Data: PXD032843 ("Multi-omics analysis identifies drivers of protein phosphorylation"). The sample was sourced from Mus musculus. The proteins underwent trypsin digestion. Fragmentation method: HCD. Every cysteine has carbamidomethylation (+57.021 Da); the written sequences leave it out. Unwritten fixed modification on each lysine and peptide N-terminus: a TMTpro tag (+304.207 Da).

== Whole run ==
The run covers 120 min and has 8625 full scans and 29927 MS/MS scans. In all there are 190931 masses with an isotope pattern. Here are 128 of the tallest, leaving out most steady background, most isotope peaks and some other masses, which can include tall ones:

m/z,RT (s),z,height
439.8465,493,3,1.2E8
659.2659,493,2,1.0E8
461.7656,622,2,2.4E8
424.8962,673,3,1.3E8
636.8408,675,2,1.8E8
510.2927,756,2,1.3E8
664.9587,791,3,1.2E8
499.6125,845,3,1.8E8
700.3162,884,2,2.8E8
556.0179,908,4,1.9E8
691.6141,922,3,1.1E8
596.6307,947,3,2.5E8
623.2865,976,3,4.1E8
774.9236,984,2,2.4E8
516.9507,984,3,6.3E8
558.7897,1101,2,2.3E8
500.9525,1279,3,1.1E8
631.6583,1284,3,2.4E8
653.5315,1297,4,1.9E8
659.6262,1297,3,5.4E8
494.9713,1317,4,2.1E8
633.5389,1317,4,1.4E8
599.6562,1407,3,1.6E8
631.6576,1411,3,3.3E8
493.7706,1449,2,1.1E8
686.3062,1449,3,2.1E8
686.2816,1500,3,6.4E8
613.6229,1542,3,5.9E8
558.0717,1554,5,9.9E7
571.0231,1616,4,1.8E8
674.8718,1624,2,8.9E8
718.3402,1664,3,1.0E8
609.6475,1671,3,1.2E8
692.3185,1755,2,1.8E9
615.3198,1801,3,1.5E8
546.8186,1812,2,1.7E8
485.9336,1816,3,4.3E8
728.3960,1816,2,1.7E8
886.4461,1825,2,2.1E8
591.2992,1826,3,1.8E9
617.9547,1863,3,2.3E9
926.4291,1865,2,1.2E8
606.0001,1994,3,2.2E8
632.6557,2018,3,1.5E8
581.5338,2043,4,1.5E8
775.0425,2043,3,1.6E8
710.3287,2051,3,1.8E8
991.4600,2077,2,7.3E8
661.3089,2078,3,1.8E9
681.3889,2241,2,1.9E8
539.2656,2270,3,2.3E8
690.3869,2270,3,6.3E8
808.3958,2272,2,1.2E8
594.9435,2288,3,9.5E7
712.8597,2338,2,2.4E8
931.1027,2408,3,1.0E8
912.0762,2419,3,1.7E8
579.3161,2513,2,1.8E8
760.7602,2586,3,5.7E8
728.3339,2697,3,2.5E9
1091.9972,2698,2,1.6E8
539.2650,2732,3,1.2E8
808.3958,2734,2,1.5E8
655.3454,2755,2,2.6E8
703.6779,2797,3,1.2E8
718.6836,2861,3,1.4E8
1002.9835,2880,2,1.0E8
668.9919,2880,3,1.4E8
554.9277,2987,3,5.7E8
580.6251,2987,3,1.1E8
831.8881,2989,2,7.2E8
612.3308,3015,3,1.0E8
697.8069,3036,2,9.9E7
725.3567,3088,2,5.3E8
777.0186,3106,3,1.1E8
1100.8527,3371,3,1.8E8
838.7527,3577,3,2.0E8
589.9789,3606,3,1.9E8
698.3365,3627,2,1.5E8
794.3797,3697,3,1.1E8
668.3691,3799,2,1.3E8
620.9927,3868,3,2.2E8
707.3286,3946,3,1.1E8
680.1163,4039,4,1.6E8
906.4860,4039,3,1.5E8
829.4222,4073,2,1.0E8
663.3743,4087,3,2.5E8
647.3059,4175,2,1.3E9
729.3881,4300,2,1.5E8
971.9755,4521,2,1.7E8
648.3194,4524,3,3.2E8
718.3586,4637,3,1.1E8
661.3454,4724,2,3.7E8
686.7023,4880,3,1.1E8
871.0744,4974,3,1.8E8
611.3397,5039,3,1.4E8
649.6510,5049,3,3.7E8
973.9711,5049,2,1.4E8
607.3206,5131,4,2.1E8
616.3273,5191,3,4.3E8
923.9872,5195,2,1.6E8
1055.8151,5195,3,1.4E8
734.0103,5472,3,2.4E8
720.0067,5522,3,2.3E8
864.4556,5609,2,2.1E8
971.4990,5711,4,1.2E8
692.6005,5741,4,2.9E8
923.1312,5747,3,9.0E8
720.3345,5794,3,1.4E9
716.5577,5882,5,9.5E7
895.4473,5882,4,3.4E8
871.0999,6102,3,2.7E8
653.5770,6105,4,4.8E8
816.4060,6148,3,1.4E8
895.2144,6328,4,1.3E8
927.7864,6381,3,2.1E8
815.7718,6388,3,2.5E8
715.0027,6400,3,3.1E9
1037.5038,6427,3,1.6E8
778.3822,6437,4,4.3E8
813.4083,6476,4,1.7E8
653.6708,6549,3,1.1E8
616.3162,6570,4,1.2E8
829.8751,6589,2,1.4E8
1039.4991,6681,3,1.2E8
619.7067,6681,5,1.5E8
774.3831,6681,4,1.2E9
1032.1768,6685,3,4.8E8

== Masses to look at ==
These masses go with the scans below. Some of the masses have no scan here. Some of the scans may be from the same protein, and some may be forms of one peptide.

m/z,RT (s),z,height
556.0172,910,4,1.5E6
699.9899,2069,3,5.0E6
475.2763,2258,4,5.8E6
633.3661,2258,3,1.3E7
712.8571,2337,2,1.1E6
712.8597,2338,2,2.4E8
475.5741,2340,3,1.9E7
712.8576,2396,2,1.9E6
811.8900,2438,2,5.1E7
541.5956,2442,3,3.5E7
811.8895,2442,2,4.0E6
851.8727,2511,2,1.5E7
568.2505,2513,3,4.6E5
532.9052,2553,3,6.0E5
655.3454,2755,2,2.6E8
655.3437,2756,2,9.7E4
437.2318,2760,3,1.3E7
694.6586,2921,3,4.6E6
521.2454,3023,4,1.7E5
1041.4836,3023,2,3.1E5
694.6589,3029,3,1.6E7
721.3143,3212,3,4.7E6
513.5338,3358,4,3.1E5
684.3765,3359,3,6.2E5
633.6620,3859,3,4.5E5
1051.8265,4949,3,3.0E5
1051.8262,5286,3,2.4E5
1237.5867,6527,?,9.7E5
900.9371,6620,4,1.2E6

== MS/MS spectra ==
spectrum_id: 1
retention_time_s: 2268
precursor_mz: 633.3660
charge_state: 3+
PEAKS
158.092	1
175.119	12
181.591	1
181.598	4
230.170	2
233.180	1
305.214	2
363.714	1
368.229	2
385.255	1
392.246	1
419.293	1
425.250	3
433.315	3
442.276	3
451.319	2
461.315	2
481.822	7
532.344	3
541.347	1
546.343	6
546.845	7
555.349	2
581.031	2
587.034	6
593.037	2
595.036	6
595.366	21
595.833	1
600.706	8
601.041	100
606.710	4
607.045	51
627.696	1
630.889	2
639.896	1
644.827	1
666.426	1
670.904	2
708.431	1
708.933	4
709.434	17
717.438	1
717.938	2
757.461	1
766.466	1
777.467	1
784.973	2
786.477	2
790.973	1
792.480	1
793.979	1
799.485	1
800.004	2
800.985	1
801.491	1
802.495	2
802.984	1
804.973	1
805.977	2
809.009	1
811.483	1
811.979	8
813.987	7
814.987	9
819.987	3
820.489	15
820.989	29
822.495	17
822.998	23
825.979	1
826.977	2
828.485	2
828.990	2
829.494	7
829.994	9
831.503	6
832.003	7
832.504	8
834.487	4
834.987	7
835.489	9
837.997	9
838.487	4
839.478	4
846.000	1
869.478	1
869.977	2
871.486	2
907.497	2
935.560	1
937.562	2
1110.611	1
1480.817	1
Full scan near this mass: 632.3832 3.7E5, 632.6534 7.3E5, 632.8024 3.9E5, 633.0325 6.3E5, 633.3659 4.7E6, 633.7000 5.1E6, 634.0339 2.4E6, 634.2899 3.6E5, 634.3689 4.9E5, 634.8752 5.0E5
Top candidate: RKS[+79.9663]EPAVGPLR, firm
Peak labels:
mz,ion
158.09,y1-NH3+
175.12,y1+
305.21,intact tag
368.23,y3-NH3+
385.26,y3+
425.25,y4-NH3+
442.28,y4+
461.32,b1+
481.82,b3-H3PO4++
541.35,y5+
546.34,b4-H3PO4++
546.85,b4-H3PO4++ iso1
600.71,parent-H3PO4+++
627.70,parent-NH3+++
708.43,b8-H3PO4++
709.43,y7+
907.50,y9-H3PO4+

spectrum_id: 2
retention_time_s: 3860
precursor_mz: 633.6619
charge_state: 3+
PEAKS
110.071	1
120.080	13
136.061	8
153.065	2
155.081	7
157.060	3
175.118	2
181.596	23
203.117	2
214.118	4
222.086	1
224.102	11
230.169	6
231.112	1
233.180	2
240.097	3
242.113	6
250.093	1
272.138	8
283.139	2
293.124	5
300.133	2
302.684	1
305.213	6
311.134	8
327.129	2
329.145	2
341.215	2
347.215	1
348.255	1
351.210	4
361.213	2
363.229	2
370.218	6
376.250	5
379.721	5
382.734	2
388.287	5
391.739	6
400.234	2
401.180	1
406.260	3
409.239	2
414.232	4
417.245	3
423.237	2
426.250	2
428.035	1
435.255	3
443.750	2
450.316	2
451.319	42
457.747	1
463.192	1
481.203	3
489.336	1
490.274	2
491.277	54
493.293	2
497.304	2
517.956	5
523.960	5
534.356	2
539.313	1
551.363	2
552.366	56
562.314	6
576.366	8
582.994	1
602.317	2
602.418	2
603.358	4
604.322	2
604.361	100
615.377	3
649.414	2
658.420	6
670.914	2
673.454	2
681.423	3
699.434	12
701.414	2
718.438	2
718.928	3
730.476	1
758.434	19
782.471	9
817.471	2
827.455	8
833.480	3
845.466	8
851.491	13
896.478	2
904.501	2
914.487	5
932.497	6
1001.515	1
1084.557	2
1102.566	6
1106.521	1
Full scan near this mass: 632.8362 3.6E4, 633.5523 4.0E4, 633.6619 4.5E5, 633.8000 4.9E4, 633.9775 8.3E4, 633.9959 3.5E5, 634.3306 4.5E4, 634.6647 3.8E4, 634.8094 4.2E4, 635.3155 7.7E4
Top candidate: ADLPGSSST[+79.9663]FTK, good; else ADLPGSSS[+79.9663]TFTK, speculative
Localization is not certain.
Peak labels (first sequence):
mz,ion
120.08,immonium F
155.08,int PG
224.10,int PGS-H2O
242.11,int PGS
305.21,intact tag
329.15,int PGSS
341.22,y3-H2O++
348.26,a1+
376.25,b1+
391.74,y4-H3PO4++
435.26,y5-H3PO4++
451.32,y1+
491.28,b2+
534.36,y2-H2O+
552.37,y2+
576.37,a3+
604.36,b3+
681.42,y3-H2O+
699.43,y3+
701.41,b4+
758.43,b5+
782.47,y4-H3PO4+
817.47,a6+
827.46,b6-H2O+
845.47,b6+
904.50,a7+
914.49,b7-H2O+
932.50,b7+
1001.52,b8-H2O+
1102.57,b9-H3PO4+

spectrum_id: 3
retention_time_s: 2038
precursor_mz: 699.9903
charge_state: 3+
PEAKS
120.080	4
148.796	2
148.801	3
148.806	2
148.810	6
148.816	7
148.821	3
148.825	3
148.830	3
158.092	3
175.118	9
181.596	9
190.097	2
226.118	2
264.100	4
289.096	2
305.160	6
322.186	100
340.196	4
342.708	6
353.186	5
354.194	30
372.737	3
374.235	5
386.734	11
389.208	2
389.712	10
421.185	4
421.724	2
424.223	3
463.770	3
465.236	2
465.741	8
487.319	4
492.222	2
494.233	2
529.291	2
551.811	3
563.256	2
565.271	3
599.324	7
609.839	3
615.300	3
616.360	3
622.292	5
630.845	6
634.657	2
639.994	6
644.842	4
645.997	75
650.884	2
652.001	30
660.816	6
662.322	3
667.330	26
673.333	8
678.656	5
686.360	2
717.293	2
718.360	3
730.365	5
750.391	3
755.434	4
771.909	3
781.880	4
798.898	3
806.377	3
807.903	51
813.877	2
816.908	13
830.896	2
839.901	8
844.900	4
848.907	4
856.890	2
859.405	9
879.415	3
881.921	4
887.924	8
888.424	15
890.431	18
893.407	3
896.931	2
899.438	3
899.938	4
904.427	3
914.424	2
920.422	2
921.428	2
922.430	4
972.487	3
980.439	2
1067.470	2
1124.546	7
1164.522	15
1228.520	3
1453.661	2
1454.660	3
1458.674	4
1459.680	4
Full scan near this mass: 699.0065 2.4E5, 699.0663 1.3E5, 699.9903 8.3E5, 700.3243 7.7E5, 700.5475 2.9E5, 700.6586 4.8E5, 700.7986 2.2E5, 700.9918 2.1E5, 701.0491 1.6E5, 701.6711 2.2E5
Top candidate: S[+79.9663]LERPSSSASM[+15.9949]AGDFR, firm
Peak labels:
mz,ion
120.08,immonium F
158.09,y1-NH3+
175.12,y1+
305.16,y2-NH3+
322.19,y2+
386.73,b4-H3PO4++
487.32,b2-H3PO4+
494.23,y4+
565.27,y5+
616.36,b3-H3PO4+
644.84,b10-H3PO4++
667.33,parent-H3PO4+++
678.66,parent-CH4SO+++
718.36,b11-H3PO4++
781.88,y15-CH4SO++
806.38,y8-CH4SO+
813.88,y15++
839.90,b14-H3PO4++
893.41,y9-CH4SO+
980.44,y10-CH4SO+
1067.47,y11-CH4SO+
1164.52,y12-CH4SO+
1228.52,y12+

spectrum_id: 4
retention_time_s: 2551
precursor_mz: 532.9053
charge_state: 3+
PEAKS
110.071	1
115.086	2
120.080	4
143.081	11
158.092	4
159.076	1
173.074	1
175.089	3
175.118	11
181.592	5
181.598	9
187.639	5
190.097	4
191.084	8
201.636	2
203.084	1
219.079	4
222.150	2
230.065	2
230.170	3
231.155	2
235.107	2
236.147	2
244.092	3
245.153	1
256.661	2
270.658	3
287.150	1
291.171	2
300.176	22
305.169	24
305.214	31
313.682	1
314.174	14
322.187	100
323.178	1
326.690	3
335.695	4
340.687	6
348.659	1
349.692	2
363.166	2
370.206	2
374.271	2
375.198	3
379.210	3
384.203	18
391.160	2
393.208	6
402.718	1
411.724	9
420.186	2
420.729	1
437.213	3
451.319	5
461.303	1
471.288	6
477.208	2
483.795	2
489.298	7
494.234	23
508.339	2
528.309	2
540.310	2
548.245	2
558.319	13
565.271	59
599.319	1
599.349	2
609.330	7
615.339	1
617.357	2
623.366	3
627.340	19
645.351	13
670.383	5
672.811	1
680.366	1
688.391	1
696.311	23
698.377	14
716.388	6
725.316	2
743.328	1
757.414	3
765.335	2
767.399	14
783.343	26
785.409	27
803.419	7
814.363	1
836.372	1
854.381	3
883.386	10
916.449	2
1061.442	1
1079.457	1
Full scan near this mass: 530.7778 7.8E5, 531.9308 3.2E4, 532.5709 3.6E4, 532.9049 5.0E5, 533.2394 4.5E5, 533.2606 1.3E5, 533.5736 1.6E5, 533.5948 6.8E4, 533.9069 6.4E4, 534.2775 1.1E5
Compared with scan 3, the neutral mass is about 501.26 Da lighter. Shared peaks include that scan's y1+, y2+, y4+ and y5+.
Top candidate: PSS[+79.9663]SASMAGDFR, fair; else PSSS[+79.9663]ASMAGDFR, speculative; else PS[+79.9663]SSASMAGDFR, speculative
Localization is not certain.
Peak labels (first sequence):
mz,ion
120.08,immonium F
158.09,y1-NH3+
159.08,int SA
175.09,int MA-CO
175.12,y1+
191.08,int SM-CO
203.08,int MA
219.08,int SM
244.09,int AGD
305.21,intact tag
322.19,y2+
348.66,y6++
374.27,a1+
391.16,int AGDF
420.19,y3-NH3+
437.21,y3+
461.30,a2+
471.29,b2-H2O+
477.21,y4-NH3+
489.30,b2+
494.23,y4+
548.25,y5-NH3+
558.32,b3-H3PO4+
565.27,y5+
645.35,b4-H3PO4+
696.31,y6+
716.39,b5-H3PO4+
725.32,b4-H2O+
743.33,b4+
765.34,y7-H2O+
783.34,y7+
803.42,b6-H3PO4+
814.36,b5+
836.37,y8-H2O+
854.38,y8+
883.39,b6-H2O+

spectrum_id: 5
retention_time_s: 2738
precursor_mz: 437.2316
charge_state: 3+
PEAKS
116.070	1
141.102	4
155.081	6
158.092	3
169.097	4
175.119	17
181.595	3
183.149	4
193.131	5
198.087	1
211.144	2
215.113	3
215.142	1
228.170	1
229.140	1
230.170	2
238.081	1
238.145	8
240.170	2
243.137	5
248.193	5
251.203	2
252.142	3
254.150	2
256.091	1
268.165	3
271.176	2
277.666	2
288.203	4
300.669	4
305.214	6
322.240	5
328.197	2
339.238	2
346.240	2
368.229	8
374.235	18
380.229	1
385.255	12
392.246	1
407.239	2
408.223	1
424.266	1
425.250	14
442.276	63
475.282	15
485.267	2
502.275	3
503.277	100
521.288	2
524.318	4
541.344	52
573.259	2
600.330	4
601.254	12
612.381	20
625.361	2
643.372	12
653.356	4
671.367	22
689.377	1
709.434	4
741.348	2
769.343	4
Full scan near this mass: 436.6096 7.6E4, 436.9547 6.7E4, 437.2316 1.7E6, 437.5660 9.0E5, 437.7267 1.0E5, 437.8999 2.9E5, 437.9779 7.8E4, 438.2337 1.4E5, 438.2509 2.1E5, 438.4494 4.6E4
Against scan 1, this peptide measures about 588.40 Da lighter. Recurring here: scan 1's y1+, y3+, y4+, y5+ and y7+.
Top candidate: S[+79.9663]EPAVGPLR, firm
Peak labels:
mz,ion
141.10,int PA-CO
155.08,int GP
158.09,y1-NH3+
169.10,int PA
175.12,y1+
183.15,int PL-CO
193.13,y3++
211.14,int PL
254.15,int VGP
268.17,int PAV
271.18,y5++
288.20,y2+
305.21,intact tag
368.23,y3-NH3+
385.26,y3+
424.27,y4-H2O+
425.25,y4-NH3+
442.28,y4+
503.28,b2-H3PO4+
524.32,y5-NH3+
541.34,y5+
573.26,a2+
600.33,b3-H3PO4+
601.25,b2+
612.38,y6+
671.37,b4-H3PO4+
709.43,y7+
741.35,a4+
769.34,b4+

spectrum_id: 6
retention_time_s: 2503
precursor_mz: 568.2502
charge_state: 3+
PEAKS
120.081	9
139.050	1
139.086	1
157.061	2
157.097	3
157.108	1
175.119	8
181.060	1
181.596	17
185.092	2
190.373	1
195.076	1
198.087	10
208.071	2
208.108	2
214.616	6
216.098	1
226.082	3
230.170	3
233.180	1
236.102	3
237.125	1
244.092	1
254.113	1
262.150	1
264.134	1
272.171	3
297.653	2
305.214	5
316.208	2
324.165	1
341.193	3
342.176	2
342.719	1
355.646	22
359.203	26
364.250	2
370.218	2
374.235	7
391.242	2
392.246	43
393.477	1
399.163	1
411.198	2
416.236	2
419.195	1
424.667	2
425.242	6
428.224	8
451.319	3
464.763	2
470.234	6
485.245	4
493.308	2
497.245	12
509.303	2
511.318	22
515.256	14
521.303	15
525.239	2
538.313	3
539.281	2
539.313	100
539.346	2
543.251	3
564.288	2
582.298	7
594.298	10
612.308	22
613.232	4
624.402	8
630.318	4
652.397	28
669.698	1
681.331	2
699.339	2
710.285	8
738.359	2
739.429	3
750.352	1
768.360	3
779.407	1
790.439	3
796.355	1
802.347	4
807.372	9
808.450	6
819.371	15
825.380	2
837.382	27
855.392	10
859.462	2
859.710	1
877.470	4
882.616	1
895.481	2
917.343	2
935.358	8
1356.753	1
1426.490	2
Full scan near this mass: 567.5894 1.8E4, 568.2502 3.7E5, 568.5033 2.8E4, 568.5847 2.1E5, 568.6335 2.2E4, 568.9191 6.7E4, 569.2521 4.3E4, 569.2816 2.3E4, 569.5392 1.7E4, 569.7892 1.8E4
Top candidate: SFISS[+79.9663]SPSS[+79.9663]PSR, good
Peak labels:
mz,ion
120.08,immonium F
157.10,int SP-CO
157.11,y1-H2O+
175.12,y1+
185.09,int SP
214.62,y4-H3PO4++
262.15,y2+
305.21,intact tag
341.19,y3-H2O+
342.18,y3-NH3+
355.65,y6++
359.20,y3+
364.25,a1+
392.25,b1+
399.16,y7++
428.22,y4-H3PO4+
511.32,a2+
515.26,y5-H3PO4+
521.30,b2-H2O+
539.31,b2+
612.31,y6-H3PO4+
613.23,y5+
624.40,a3+
652.40,b3+
699.34,y7-H3PO4+
710.29,y6+
739.43,b4+
808.45,b5-H3PO4+
895.48,b6-H3PO4+

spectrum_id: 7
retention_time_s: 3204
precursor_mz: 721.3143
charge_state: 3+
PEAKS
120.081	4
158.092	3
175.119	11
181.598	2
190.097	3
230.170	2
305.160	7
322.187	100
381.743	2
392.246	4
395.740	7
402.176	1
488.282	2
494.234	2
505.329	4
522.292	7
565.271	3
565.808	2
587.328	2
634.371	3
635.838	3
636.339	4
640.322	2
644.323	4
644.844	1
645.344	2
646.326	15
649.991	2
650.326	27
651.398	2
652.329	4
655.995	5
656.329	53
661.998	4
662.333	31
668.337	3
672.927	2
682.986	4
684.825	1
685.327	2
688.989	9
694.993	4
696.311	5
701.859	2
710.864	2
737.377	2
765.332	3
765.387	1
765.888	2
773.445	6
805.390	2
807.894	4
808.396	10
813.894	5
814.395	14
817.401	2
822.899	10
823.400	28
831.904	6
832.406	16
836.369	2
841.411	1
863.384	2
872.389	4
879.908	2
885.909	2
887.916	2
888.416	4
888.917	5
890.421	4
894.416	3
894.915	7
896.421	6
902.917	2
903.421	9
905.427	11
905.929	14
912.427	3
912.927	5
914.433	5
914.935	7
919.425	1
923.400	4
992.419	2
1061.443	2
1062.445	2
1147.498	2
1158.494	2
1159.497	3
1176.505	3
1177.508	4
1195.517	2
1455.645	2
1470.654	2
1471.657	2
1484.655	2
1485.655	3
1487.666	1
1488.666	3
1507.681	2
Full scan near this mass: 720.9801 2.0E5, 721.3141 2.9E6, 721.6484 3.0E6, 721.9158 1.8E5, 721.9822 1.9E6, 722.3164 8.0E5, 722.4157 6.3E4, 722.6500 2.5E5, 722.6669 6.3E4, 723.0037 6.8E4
Relative to scan 3, this peptide measures about 63.97 Da heavier. Shared peaks include that scan's y1+, y2+, y4+ and y5+.
Top candidate: SLERPSS[+79.9663]SAS[+79.9663]MAGDFR, tentative; else SLERPS[+79.9663]SSAS[+79.9663]MAGDFR, speculative
Localization is not certain.
Peak labels (first sequence):
mz,ion
120.08,immonium F
158.09,y1-NH3+
175.12,y1+
305.16,y2-NH3+
322.19,y2+
392.25,b1+
395.74,b4++
494.23,y4+
505.33,b2+
522.29,b7-H3PO4++
565.27,y5+
565.81,b8-H3PO4++
634.37,b3+
684.83,b10-H3PO4++
685.33,b10-H3PO4++ iso1
696.31,y6+
765.33,y7-H3PO4+
773.45,b4-NH3+
836.37,y8-H3PO4+
923.40,y9-H3PO4+

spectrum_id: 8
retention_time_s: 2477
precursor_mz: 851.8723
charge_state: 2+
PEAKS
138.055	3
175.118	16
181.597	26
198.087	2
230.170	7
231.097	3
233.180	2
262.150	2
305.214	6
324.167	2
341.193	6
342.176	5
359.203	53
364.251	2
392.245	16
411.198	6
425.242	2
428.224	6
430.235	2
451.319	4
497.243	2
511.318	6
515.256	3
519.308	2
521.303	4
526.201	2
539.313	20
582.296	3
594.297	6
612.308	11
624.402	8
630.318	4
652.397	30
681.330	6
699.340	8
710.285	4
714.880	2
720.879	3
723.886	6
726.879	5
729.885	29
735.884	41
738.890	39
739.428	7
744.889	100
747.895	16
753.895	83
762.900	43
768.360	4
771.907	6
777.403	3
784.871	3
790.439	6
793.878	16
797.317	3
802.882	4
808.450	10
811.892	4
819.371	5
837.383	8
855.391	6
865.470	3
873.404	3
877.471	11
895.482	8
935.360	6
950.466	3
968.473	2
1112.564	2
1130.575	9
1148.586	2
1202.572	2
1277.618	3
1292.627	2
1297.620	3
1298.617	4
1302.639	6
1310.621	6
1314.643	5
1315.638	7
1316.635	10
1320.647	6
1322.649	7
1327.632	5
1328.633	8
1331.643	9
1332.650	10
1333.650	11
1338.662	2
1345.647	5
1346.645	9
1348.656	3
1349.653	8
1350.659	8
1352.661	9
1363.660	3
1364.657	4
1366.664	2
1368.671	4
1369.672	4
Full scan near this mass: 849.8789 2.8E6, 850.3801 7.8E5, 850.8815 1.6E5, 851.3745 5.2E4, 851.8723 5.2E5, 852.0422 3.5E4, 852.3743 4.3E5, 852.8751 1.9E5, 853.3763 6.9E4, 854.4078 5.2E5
Same neutral mass as scan 6, at another charge and at about the same time. Shared peaks include scan 6's b1+, b2+, b3+, b4+, y1+, y2+, y3+ and y6+.
Top candidate: SFISS[+79.9663]SPSS[+79.9663]PSR, good
Peak labels:
mz,ion
175.12,y1+
262.15,y2+
305.21,intact tag
341.19,y3-H2O+
342.18,y3-NH3+
359.20,y3+
364.25,a1+
392.25,b1+
428.22,y4-H3PO4+
511.32,a2+
515.26,y5-H3PO4+
521.30,b2-H2O+
526.20,y4+
539.31,b2+
612.31,y6-H3PO4+
624.40,a3+
652.40,b3+
699.34,y7-H3PO4+
710.29,y6+
739.43,b4+
797.32,y7+
802.88,parent-H3PO4++
808.45,b5-H3PO4+
895.48,b6-H3PO4+

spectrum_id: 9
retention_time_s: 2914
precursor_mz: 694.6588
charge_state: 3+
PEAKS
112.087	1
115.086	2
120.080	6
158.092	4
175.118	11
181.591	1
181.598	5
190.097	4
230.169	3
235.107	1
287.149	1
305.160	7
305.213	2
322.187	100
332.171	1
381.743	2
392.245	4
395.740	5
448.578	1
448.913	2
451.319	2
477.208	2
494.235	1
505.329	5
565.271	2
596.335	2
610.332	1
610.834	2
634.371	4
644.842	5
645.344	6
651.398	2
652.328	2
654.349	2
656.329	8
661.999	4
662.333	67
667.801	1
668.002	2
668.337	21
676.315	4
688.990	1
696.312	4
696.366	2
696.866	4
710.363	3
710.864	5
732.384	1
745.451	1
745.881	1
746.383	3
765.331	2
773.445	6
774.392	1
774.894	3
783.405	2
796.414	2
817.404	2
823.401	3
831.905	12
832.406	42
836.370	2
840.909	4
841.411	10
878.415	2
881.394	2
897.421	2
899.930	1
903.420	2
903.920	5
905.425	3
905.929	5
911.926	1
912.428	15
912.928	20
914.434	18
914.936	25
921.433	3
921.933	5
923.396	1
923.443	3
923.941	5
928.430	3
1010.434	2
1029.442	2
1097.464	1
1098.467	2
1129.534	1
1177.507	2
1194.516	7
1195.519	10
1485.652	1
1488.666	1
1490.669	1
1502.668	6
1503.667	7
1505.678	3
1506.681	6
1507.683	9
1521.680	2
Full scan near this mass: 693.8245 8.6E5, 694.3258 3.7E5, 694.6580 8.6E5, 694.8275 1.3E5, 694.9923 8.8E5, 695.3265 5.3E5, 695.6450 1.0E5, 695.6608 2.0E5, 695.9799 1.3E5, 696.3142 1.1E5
Relative to scan 3, this peptide measures about 15.99 Da lighter. Shared peaks include that scan's y1+, y2+, y4+ and y5+.
Top candidate: SLERPSSSAS[+79.9663]MAGDFR, firm
Peak labels:
mz,ion
112.09,immonium R-NH3
120.08,immonium F
158.09,y1-NH3+
175.12,y1+
305.16,y2-NH3+
305.21,intact tag
322.19,y2+
392.25,b1+
395.74,b4++
477.21,y4-NH3+
494.24,y4+
505.33,b2+
565.27,y5+
610.33,b9++
610.83,b9++ iso1
634.37,b3+
644.84,b10-H3PO4++
645.34,b10-H3PO4++ iso1
662.00,parent-H3PO4+++
696.31,y6+
710.36,b11-H3PO4++
710.86,b11-H3PO4++ iso1
745.88,b12-H3PO4++
765.33,y7-H3PO4+
773.45,b4-NH3+
774.39,b13-H3PO4++
831.91,b14-H3PO4++
836.37,y8-H3PO4+
923.40,y9-H3PO4+
1010.43,y10-H3PO4+
1097.46,y11-H3PO4+
1194.52,y12-H3PO4+
1195.52,y12-H3PO4+ iso1

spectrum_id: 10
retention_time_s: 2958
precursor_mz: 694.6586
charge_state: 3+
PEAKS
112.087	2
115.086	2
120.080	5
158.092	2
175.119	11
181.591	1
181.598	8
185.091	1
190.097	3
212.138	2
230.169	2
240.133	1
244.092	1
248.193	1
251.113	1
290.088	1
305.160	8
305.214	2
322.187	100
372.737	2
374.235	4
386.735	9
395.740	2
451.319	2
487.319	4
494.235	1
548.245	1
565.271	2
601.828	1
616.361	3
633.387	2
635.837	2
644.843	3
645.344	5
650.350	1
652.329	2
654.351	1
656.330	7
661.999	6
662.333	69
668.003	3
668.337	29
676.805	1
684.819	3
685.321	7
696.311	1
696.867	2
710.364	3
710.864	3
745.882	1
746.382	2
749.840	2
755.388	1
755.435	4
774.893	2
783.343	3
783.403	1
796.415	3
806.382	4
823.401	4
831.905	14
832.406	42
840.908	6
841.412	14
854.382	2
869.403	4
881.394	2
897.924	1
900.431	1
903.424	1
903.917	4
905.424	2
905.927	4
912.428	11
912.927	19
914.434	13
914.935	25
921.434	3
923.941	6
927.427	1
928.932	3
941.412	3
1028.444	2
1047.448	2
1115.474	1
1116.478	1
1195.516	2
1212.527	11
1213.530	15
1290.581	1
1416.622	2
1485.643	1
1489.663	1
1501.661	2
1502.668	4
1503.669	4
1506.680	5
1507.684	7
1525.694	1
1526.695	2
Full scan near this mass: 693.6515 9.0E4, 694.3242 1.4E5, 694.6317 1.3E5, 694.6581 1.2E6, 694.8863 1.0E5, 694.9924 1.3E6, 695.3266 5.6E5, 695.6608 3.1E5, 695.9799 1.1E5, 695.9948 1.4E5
The same precursor as scan 9. A modification may sit on another residue here, which would move the fragments between the two sites. Shared peaks include that scan's y1+, y2+, y4+, y5+ and y6+.
Top candidate: S[+79.9663]LERPSSSASMAGDFR, firm
Peak labels:
mz,ion
112.09,immonium R-NH3
120.08,immonium F
158.09,y1-NH3+
175.12,y1+
244.09,int AGD
305.16,y2-NH3+
305.21,intact tag
322.19,y2+
386.74,b4-H3PO4++
487.32,b2-H3PO4+
494.24,y4+
548.25,y5-NH3+
565.27,y5+
616.36,b3-H3PO4+
644.84,b10-H3PO4++
662.00,parent-H3PO4+++
684.82,y13++
685.32,b10-NH3++
696.31,y6+
710.36,b11-H3PO4++
710.86,b11-H3PO4++ iso1
745.88,b12-H3PO4++
746.38,b12-H3PO4++ iso1
783.34,y7+
831.91,b14-H3PO4++
854.38,y8+
941.41,y9+
1028.44,y10+
1115.47,y11+
1116.48,y11+ iso1
1212.53,y12+
1213.53,y12+ iso1

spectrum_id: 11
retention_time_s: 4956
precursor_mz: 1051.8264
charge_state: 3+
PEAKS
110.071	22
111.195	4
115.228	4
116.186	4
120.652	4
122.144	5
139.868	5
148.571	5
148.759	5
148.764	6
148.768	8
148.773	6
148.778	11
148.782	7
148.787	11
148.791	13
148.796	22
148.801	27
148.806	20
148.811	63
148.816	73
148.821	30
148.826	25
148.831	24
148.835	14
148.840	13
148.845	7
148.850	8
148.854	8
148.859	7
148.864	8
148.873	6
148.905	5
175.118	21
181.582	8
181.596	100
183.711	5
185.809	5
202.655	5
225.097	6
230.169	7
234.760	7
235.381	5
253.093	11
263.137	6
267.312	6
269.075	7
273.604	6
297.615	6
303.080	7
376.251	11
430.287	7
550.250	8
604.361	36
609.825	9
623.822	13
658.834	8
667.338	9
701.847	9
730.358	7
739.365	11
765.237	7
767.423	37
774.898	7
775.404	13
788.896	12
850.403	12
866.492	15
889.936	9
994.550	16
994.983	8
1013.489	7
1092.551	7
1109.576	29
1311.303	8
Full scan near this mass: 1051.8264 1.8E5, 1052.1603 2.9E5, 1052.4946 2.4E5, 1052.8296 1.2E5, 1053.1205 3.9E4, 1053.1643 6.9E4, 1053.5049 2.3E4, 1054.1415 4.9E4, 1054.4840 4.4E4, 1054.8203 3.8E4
Top candidate: ALDYVQDHSSGVSNEVSIYQS[+79.9663]SIDR, tentative; else ALDYVQDHSSGVSNEVSIYQSS[+79.9663]IDR, speculative; else ALDYVQDHSSGVSNEVS[+79.9663]IYQSSIDR, speculative
Localization is not certain.
Peak labels (first sequence):
mz,ion
110.07,immonium H
175.12,y1+
376.25,b1+
604.36,b3+
623.82,b8++
667.34,b9++
701.85,b10-H2O++
730.36,b11-H2O++
739.37,b11++
767.42,b4+
788.90,b12++
850.40,y7-H3PO4+
866.49,b5+
994.55,b6+
994.98,b16-NH3++
1092.55,b7-NH3+
1109.58,b7+

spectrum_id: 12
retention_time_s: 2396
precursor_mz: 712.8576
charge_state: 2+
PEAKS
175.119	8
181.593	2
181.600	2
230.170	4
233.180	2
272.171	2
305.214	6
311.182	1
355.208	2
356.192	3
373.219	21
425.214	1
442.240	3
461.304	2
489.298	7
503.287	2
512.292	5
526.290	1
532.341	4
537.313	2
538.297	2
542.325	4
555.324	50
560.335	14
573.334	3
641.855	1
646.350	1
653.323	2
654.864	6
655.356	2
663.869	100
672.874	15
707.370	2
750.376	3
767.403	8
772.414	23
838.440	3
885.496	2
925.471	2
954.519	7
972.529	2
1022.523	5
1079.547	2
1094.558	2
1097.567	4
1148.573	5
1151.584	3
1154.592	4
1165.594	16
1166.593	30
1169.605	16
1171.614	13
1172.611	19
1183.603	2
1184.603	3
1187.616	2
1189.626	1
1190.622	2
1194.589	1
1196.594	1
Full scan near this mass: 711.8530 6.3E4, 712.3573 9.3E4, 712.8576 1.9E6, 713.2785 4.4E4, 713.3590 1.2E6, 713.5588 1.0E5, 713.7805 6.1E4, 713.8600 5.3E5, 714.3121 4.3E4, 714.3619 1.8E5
Top candidate: PSAPDLS[+79.9663]PTR, firm
Peak labels:
mz,ion
175.12,y1+
305.21,intact tag
355.21,y3-H2O+
356.19,y3-NH3+
373.22,y3+
442.24,y4-H3PO4+
461.30,a2+
489.30,b2+
532.34,a3+
542.33,b3-H2O+
555.32,y5-H3PO4+
560.34,b3+
663.87,parent-H3PO4++
767.40,y7-H3PO4+
772.41,b5+
838.44,y8-H3PO4+
885.50,b6+
925.47,y9-H3PO4+
954.52,b7-H3PO4+

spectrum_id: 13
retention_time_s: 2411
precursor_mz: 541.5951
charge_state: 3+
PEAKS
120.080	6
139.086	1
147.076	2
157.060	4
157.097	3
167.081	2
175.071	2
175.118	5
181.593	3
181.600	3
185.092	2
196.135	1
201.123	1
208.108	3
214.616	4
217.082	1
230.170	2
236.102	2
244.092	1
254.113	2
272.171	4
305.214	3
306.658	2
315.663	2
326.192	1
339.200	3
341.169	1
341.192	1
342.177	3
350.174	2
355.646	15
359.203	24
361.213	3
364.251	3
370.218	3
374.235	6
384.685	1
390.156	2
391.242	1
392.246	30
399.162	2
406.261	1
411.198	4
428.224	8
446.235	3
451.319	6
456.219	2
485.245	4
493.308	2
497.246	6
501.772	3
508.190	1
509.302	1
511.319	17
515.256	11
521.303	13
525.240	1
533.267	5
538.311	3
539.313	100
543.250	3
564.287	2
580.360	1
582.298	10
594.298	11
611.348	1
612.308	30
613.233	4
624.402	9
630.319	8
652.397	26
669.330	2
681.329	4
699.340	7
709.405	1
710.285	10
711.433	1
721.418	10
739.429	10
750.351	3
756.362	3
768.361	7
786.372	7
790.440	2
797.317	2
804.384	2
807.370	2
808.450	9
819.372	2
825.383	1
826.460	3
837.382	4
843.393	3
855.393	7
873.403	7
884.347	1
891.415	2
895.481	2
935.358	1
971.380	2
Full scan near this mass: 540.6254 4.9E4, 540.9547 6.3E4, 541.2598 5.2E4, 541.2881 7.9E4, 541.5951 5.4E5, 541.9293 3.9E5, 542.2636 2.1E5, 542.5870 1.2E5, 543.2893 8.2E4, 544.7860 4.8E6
Relative to scan 6, the neutral mass is about 79.97 Da lighter. The peaks in common include that scan's b3+, b4+, y1+, y3+, y5+, y6+, y6++ and y7++.
Top candidate: SFISSSPSS[+79.9663]PSR, good; else SFISSSPS[+79.9663]SPSR, speculative
Localization is not certain.
Peak labels (first sequence):
mz,ion
120.08,immonium F
147.08,int SS-CO
157.06,int SS-H2O
157.10,int SP-CO
167.08,int SP-H2O
175.07,int SS
175.12,y1+
185.09,int SP
201.12,int IS
214.62,y4-H3PO4++
305.21,intact tag
306.66,y6-H3PO4++
341.19,y3-H2O+
342.18,y3-NH3+
350.17,y7-H3PO4++
355.65,y6++
359.20,y3+
364.25,a1+
390.16,y7-H2O++
392.25,b1+
399.16,y7++
428.22,y4-H3PO4+
508.19,y4-H2O+
511.32,a2+
515.26,y5-H3PO4+
521.30,b2-H2O+
539.31,b2+
612.31,y6-H3PO4+
613.23,y5+
624.40,a3+
652.40,b3+
699.34,y7-H3PO4+
710.29,y6+
711.43,a4+
721.42,b4-H2O+
739.43,b4+
786.37,y8-H3PO4+
797.32,y7+
808.45,b5-H2O+
826.46,b5+
873.40,y9-H3PO4+
884.35,y8+
895.48,b6-H2O+
971.38,y9+

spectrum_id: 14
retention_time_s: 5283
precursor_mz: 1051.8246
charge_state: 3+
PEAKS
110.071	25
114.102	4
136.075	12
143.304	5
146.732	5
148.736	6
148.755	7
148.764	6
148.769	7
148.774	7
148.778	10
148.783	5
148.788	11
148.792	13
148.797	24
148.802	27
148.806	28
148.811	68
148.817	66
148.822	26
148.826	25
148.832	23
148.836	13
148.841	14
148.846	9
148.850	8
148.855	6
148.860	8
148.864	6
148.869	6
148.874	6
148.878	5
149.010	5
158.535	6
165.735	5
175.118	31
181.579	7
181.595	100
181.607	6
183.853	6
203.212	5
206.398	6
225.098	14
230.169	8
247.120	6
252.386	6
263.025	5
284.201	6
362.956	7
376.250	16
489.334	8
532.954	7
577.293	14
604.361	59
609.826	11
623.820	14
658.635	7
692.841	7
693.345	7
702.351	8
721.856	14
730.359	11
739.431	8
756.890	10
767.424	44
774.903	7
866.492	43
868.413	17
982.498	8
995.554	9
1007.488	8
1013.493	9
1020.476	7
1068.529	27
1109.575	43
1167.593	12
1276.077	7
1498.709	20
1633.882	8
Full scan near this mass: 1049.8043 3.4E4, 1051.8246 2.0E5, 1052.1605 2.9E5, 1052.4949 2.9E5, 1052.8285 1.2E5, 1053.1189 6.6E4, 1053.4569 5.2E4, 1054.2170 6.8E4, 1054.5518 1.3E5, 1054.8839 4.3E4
Top candidate: ALDYVQDHS[+79.9663]SGVSNEVSIYQSSIDR, tentative; else ALDYVQDHSS[+79.9663]GVSNEVSIYQSSIDR, tentative
Localization is not certain.
Peak labels (first sequence):
mz,ion
110.07,immonium H
136.08,immonium Y
175.12,y1+
376.25,b1+
489.33,b2+
577.29,y5+
604.36,b3+
623.82,b8++
730.36,b11-H3PO4++
739.43,a4+
767.42,b4+
866.49,b5+
868.41,y7+
1068.53,y9+
1109.58,b7+
1167.59,y10+

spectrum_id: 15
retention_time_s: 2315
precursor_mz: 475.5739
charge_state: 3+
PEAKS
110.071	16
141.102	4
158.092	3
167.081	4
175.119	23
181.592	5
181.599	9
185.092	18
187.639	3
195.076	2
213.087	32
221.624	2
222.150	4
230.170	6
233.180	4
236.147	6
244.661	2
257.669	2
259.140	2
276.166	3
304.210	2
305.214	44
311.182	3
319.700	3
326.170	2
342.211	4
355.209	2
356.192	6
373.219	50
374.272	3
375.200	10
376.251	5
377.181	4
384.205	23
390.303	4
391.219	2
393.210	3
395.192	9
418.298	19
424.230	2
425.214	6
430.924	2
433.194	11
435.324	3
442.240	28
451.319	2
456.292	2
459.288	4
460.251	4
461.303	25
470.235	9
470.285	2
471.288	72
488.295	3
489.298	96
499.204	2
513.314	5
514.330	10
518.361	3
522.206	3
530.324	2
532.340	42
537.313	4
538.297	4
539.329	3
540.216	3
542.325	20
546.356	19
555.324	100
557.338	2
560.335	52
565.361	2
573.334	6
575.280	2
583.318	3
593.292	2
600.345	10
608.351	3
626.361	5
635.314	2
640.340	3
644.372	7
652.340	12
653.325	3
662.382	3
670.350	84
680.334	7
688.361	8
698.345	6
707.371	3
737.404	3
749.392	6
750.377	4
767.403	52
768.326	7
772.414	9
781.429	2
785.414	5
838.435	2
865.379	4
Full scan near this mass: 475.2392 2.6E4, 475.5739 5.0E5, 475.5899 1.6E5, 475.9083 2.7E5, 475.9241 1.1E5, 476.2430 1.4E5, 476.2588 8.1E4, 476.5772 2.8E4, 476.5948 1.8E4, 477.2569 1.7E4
The same neutral mass as scan 12, at another charge. The peaks in common include that scan's b2+, b3+, b5+, y1+ and y3+.
Top candidate: PSAPDLS[+79.9663]PTR, firm
Peak labels:
mz,ion
158.09,y1-NH3+
175.12,y1+
185.09,int PD-CO
213.09,int PD
221.62,y4-H3PO4++
259.14,y2-NH3+
276.17,y2+
305.21,intact tag
326.17,int PDL
355.21,y3-H2O+
356.19,y3-NH3+
373.22,y3+
374.27,a1+
384.21,y7-H3PO4++
433.19,y7++
442.24,y4-H3PO4+
461.30,a2+
471.29,b2-H2O+
489.30,b2+
522.21,y4-H2O+
532.34,a3+
540.22,y4+
542.33,b3-H2O+
555.32,y5-H3PO4+
560.34,b3+
670.35,y6-H3PO4+
767.40,y7-H3PO4+
768.33,y6+
772.41,b5+
838.44,y8-H3PO4+
865.38,y7+

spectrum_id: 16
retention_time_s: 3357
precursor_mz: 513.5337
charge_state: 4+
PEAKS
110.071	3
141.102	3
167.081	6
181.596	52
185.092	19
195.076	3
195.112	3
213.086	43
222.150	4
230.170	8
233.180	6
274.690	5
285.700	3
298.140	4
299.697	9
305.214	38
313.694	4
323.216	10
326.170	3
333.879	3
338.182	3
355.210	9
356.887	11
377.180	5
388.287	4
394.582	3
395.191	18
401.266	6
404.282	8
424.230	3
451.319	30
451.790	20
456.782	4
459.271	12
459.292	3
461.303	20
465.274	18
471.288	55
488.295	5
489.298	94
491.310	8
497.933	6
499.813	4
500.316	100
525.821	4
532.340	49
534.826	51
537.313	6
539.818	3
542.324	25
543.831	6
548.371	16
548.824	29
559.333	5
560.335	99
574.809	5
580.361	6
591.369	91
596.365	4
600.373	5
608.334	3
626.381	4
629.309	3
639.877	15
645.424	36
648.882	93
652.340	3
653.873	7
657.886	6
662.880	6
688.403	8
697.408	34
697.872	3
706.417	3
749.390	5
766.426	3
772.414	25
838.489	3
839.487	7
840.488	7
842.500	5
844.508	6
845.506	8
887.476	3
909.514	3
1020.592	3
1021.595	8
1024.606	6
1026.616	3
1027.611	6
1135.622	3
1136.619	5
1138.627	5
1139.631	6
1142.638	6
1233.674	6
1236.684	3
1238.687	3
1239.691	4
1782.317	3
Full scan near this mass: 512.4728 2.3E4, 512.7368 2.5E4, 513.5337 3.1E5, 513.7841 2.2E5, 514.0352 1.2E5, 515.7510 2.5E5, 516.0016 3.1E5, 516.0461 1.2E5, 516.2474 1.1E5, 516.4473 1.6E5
Relative to scan 12, the neutral mass is about 626.41 Da heavier. Recurring here: scan 12's b2+, b3+ and b5+.
Top candidate: PSAPDLS[+79.9663]PTRPPK, firm
Peak labels:
mz,ion
185.09,int PD-CO
195.11,int PP
213.09,int PD
274.69,y2++
305.21,intact tag
323.22,y3++
326.17,int PDL
333.88,y6+++
355.21,int PTR
401.27,y4++
451.32,y1+
451.79,y5++
461.30,a2+
471.29,b2-H2O+
489.30,b2+
491.31,y6-H2O++
497.93,y10+++
500.32,y6++
532.34,a3+
534.83,y7-H3PO4++
542.32,b3-H2O+
548.37,y2+
560.34,b3+
574.81,y7-H2O++
591.37,y8-H3PO4++
645.42,y3+
648.88,y9-H3PO4++
697.41,y10-H3PO4++
697.87,y9++
772.41,b5+

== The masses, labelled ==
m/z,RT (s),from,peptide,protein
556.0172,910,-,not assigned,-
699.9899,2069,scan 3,S[+79.9663]LERPSSSASM[+15.9949]AGDFR,Sorbs2 (or a close relative)
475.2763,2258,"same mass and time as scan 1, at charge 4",RKS[+79.9663]EPAVGPLR,Sorbs2 (or a close relative)
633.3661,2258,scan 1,RKS[+79.9663]EPAVGPLR,Sorbs2 (or a close relative)
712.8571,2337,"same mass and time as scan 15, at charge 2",PSAPDLS[+79.9663]PTR,Sorbs2 (or a close relative)
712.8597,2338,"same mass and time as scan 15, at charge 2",PSAPDLS[+79.9663]PTR,Sorbs2 (or a close relative)
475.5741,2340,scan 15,PSAPDLS[+79.9663]PTR,Sorbs2 (or a close relative)
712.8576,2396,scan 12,PSAPDLS[+79.9663]PTR,Sorbs2 (or a close relative)
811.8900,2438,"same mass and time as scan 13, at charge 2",SFISSSPSS[+79.9663]PSR (site uncertain),Sorbs2 (or a close relative)
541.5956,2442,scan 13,SFISSSPSS[+79.9663]PSR (site uncertain),Sorbs2 (or a close relative)
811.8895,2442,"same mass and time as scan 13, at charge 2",SFISSSPSS[+79.9663]PSR (site uncertain),Sorbs2 (or a close relative)
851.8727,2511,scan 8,SFISS[+79.9663]SPSS[+79.9663]PSR,Sorbs2 (or a close relative)
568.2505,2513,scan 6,SFISS[+79.9663]SPSS[+79.9663]PSR,Sorbs2 (or a close relative)
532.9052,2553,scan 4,PSS[+79.9663]SASMAGDFR (site uncertain),Sorbs2 (or a close relative)
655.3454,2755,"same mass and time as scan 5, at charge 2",S[+79.9663]EPAVGPLR,Sorbs2 (or a close relative)
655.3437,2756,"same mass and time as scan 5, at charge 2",S[+79.9663]EPAVGPLR,Sorbs2 (or a close relative)
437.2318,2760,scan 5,S[+79.9663]EPAVGPLR,Sorbs2 (or a close relative)
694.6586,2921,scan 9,SLERPSSSAS[+79.9663]MAGDFR,Sorbs2 (or a close relative)
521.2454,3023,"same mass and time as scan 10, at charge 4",S[+79.9663]LERPSSSASMAGDFR,Sorbs2 (or a close relative)
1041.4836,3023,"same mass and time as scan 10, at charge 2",S[+79.9663]LERPSSSASMAGDFR,Sorbs2 (or a close relative)
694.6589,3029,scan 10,S[+79.9663]LERPSSSASMAGDFR,Sorbs2 (or a close relative)
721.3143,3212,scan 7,SLERPSS[+79.9663]SAS[+79.9663]MAGDFR (site uncertain),Sorbs2 (or a close relative)
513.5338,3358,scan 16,PSAPDLS[+79.9663]PTRPPK,Sorbs2
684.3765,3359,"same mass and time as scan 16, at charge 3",PSAPDLS[+79.9663]PTRPPK,Sorbs2
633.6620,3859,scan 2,ADLPGSSST[+79.9663]FTK (site uncertain),Sorbs2 (or a close relative)
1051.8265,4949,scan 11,ALDYVQDHSSGVSNEVSIYQS[+79.9663]SIDR (site uncertain),Sorbs2 (or a close relative)
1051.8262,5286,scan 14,ALDYVQDHS[+79.9663]SGVSNEVSIYQSSIDR (site uncertain),Sorbs2 (or a close relative)
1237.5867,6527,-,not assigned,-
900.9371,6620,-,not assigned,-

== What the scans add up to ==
- Scans 1, 2, 3, 4, 5, 6, 7, 8, 9, 10, 11, 12, 13, 14, 15 and 16: 9 peptides of Isoform 5 of Sorbin and SH3 domain-containing protein 2 (Sorbs2, Q3UTJ2-5). These scans cover residues 344-356, 358-398, 401-411 and 426-449 of its 707 residues. 8 of the peptides could also come from a close relative.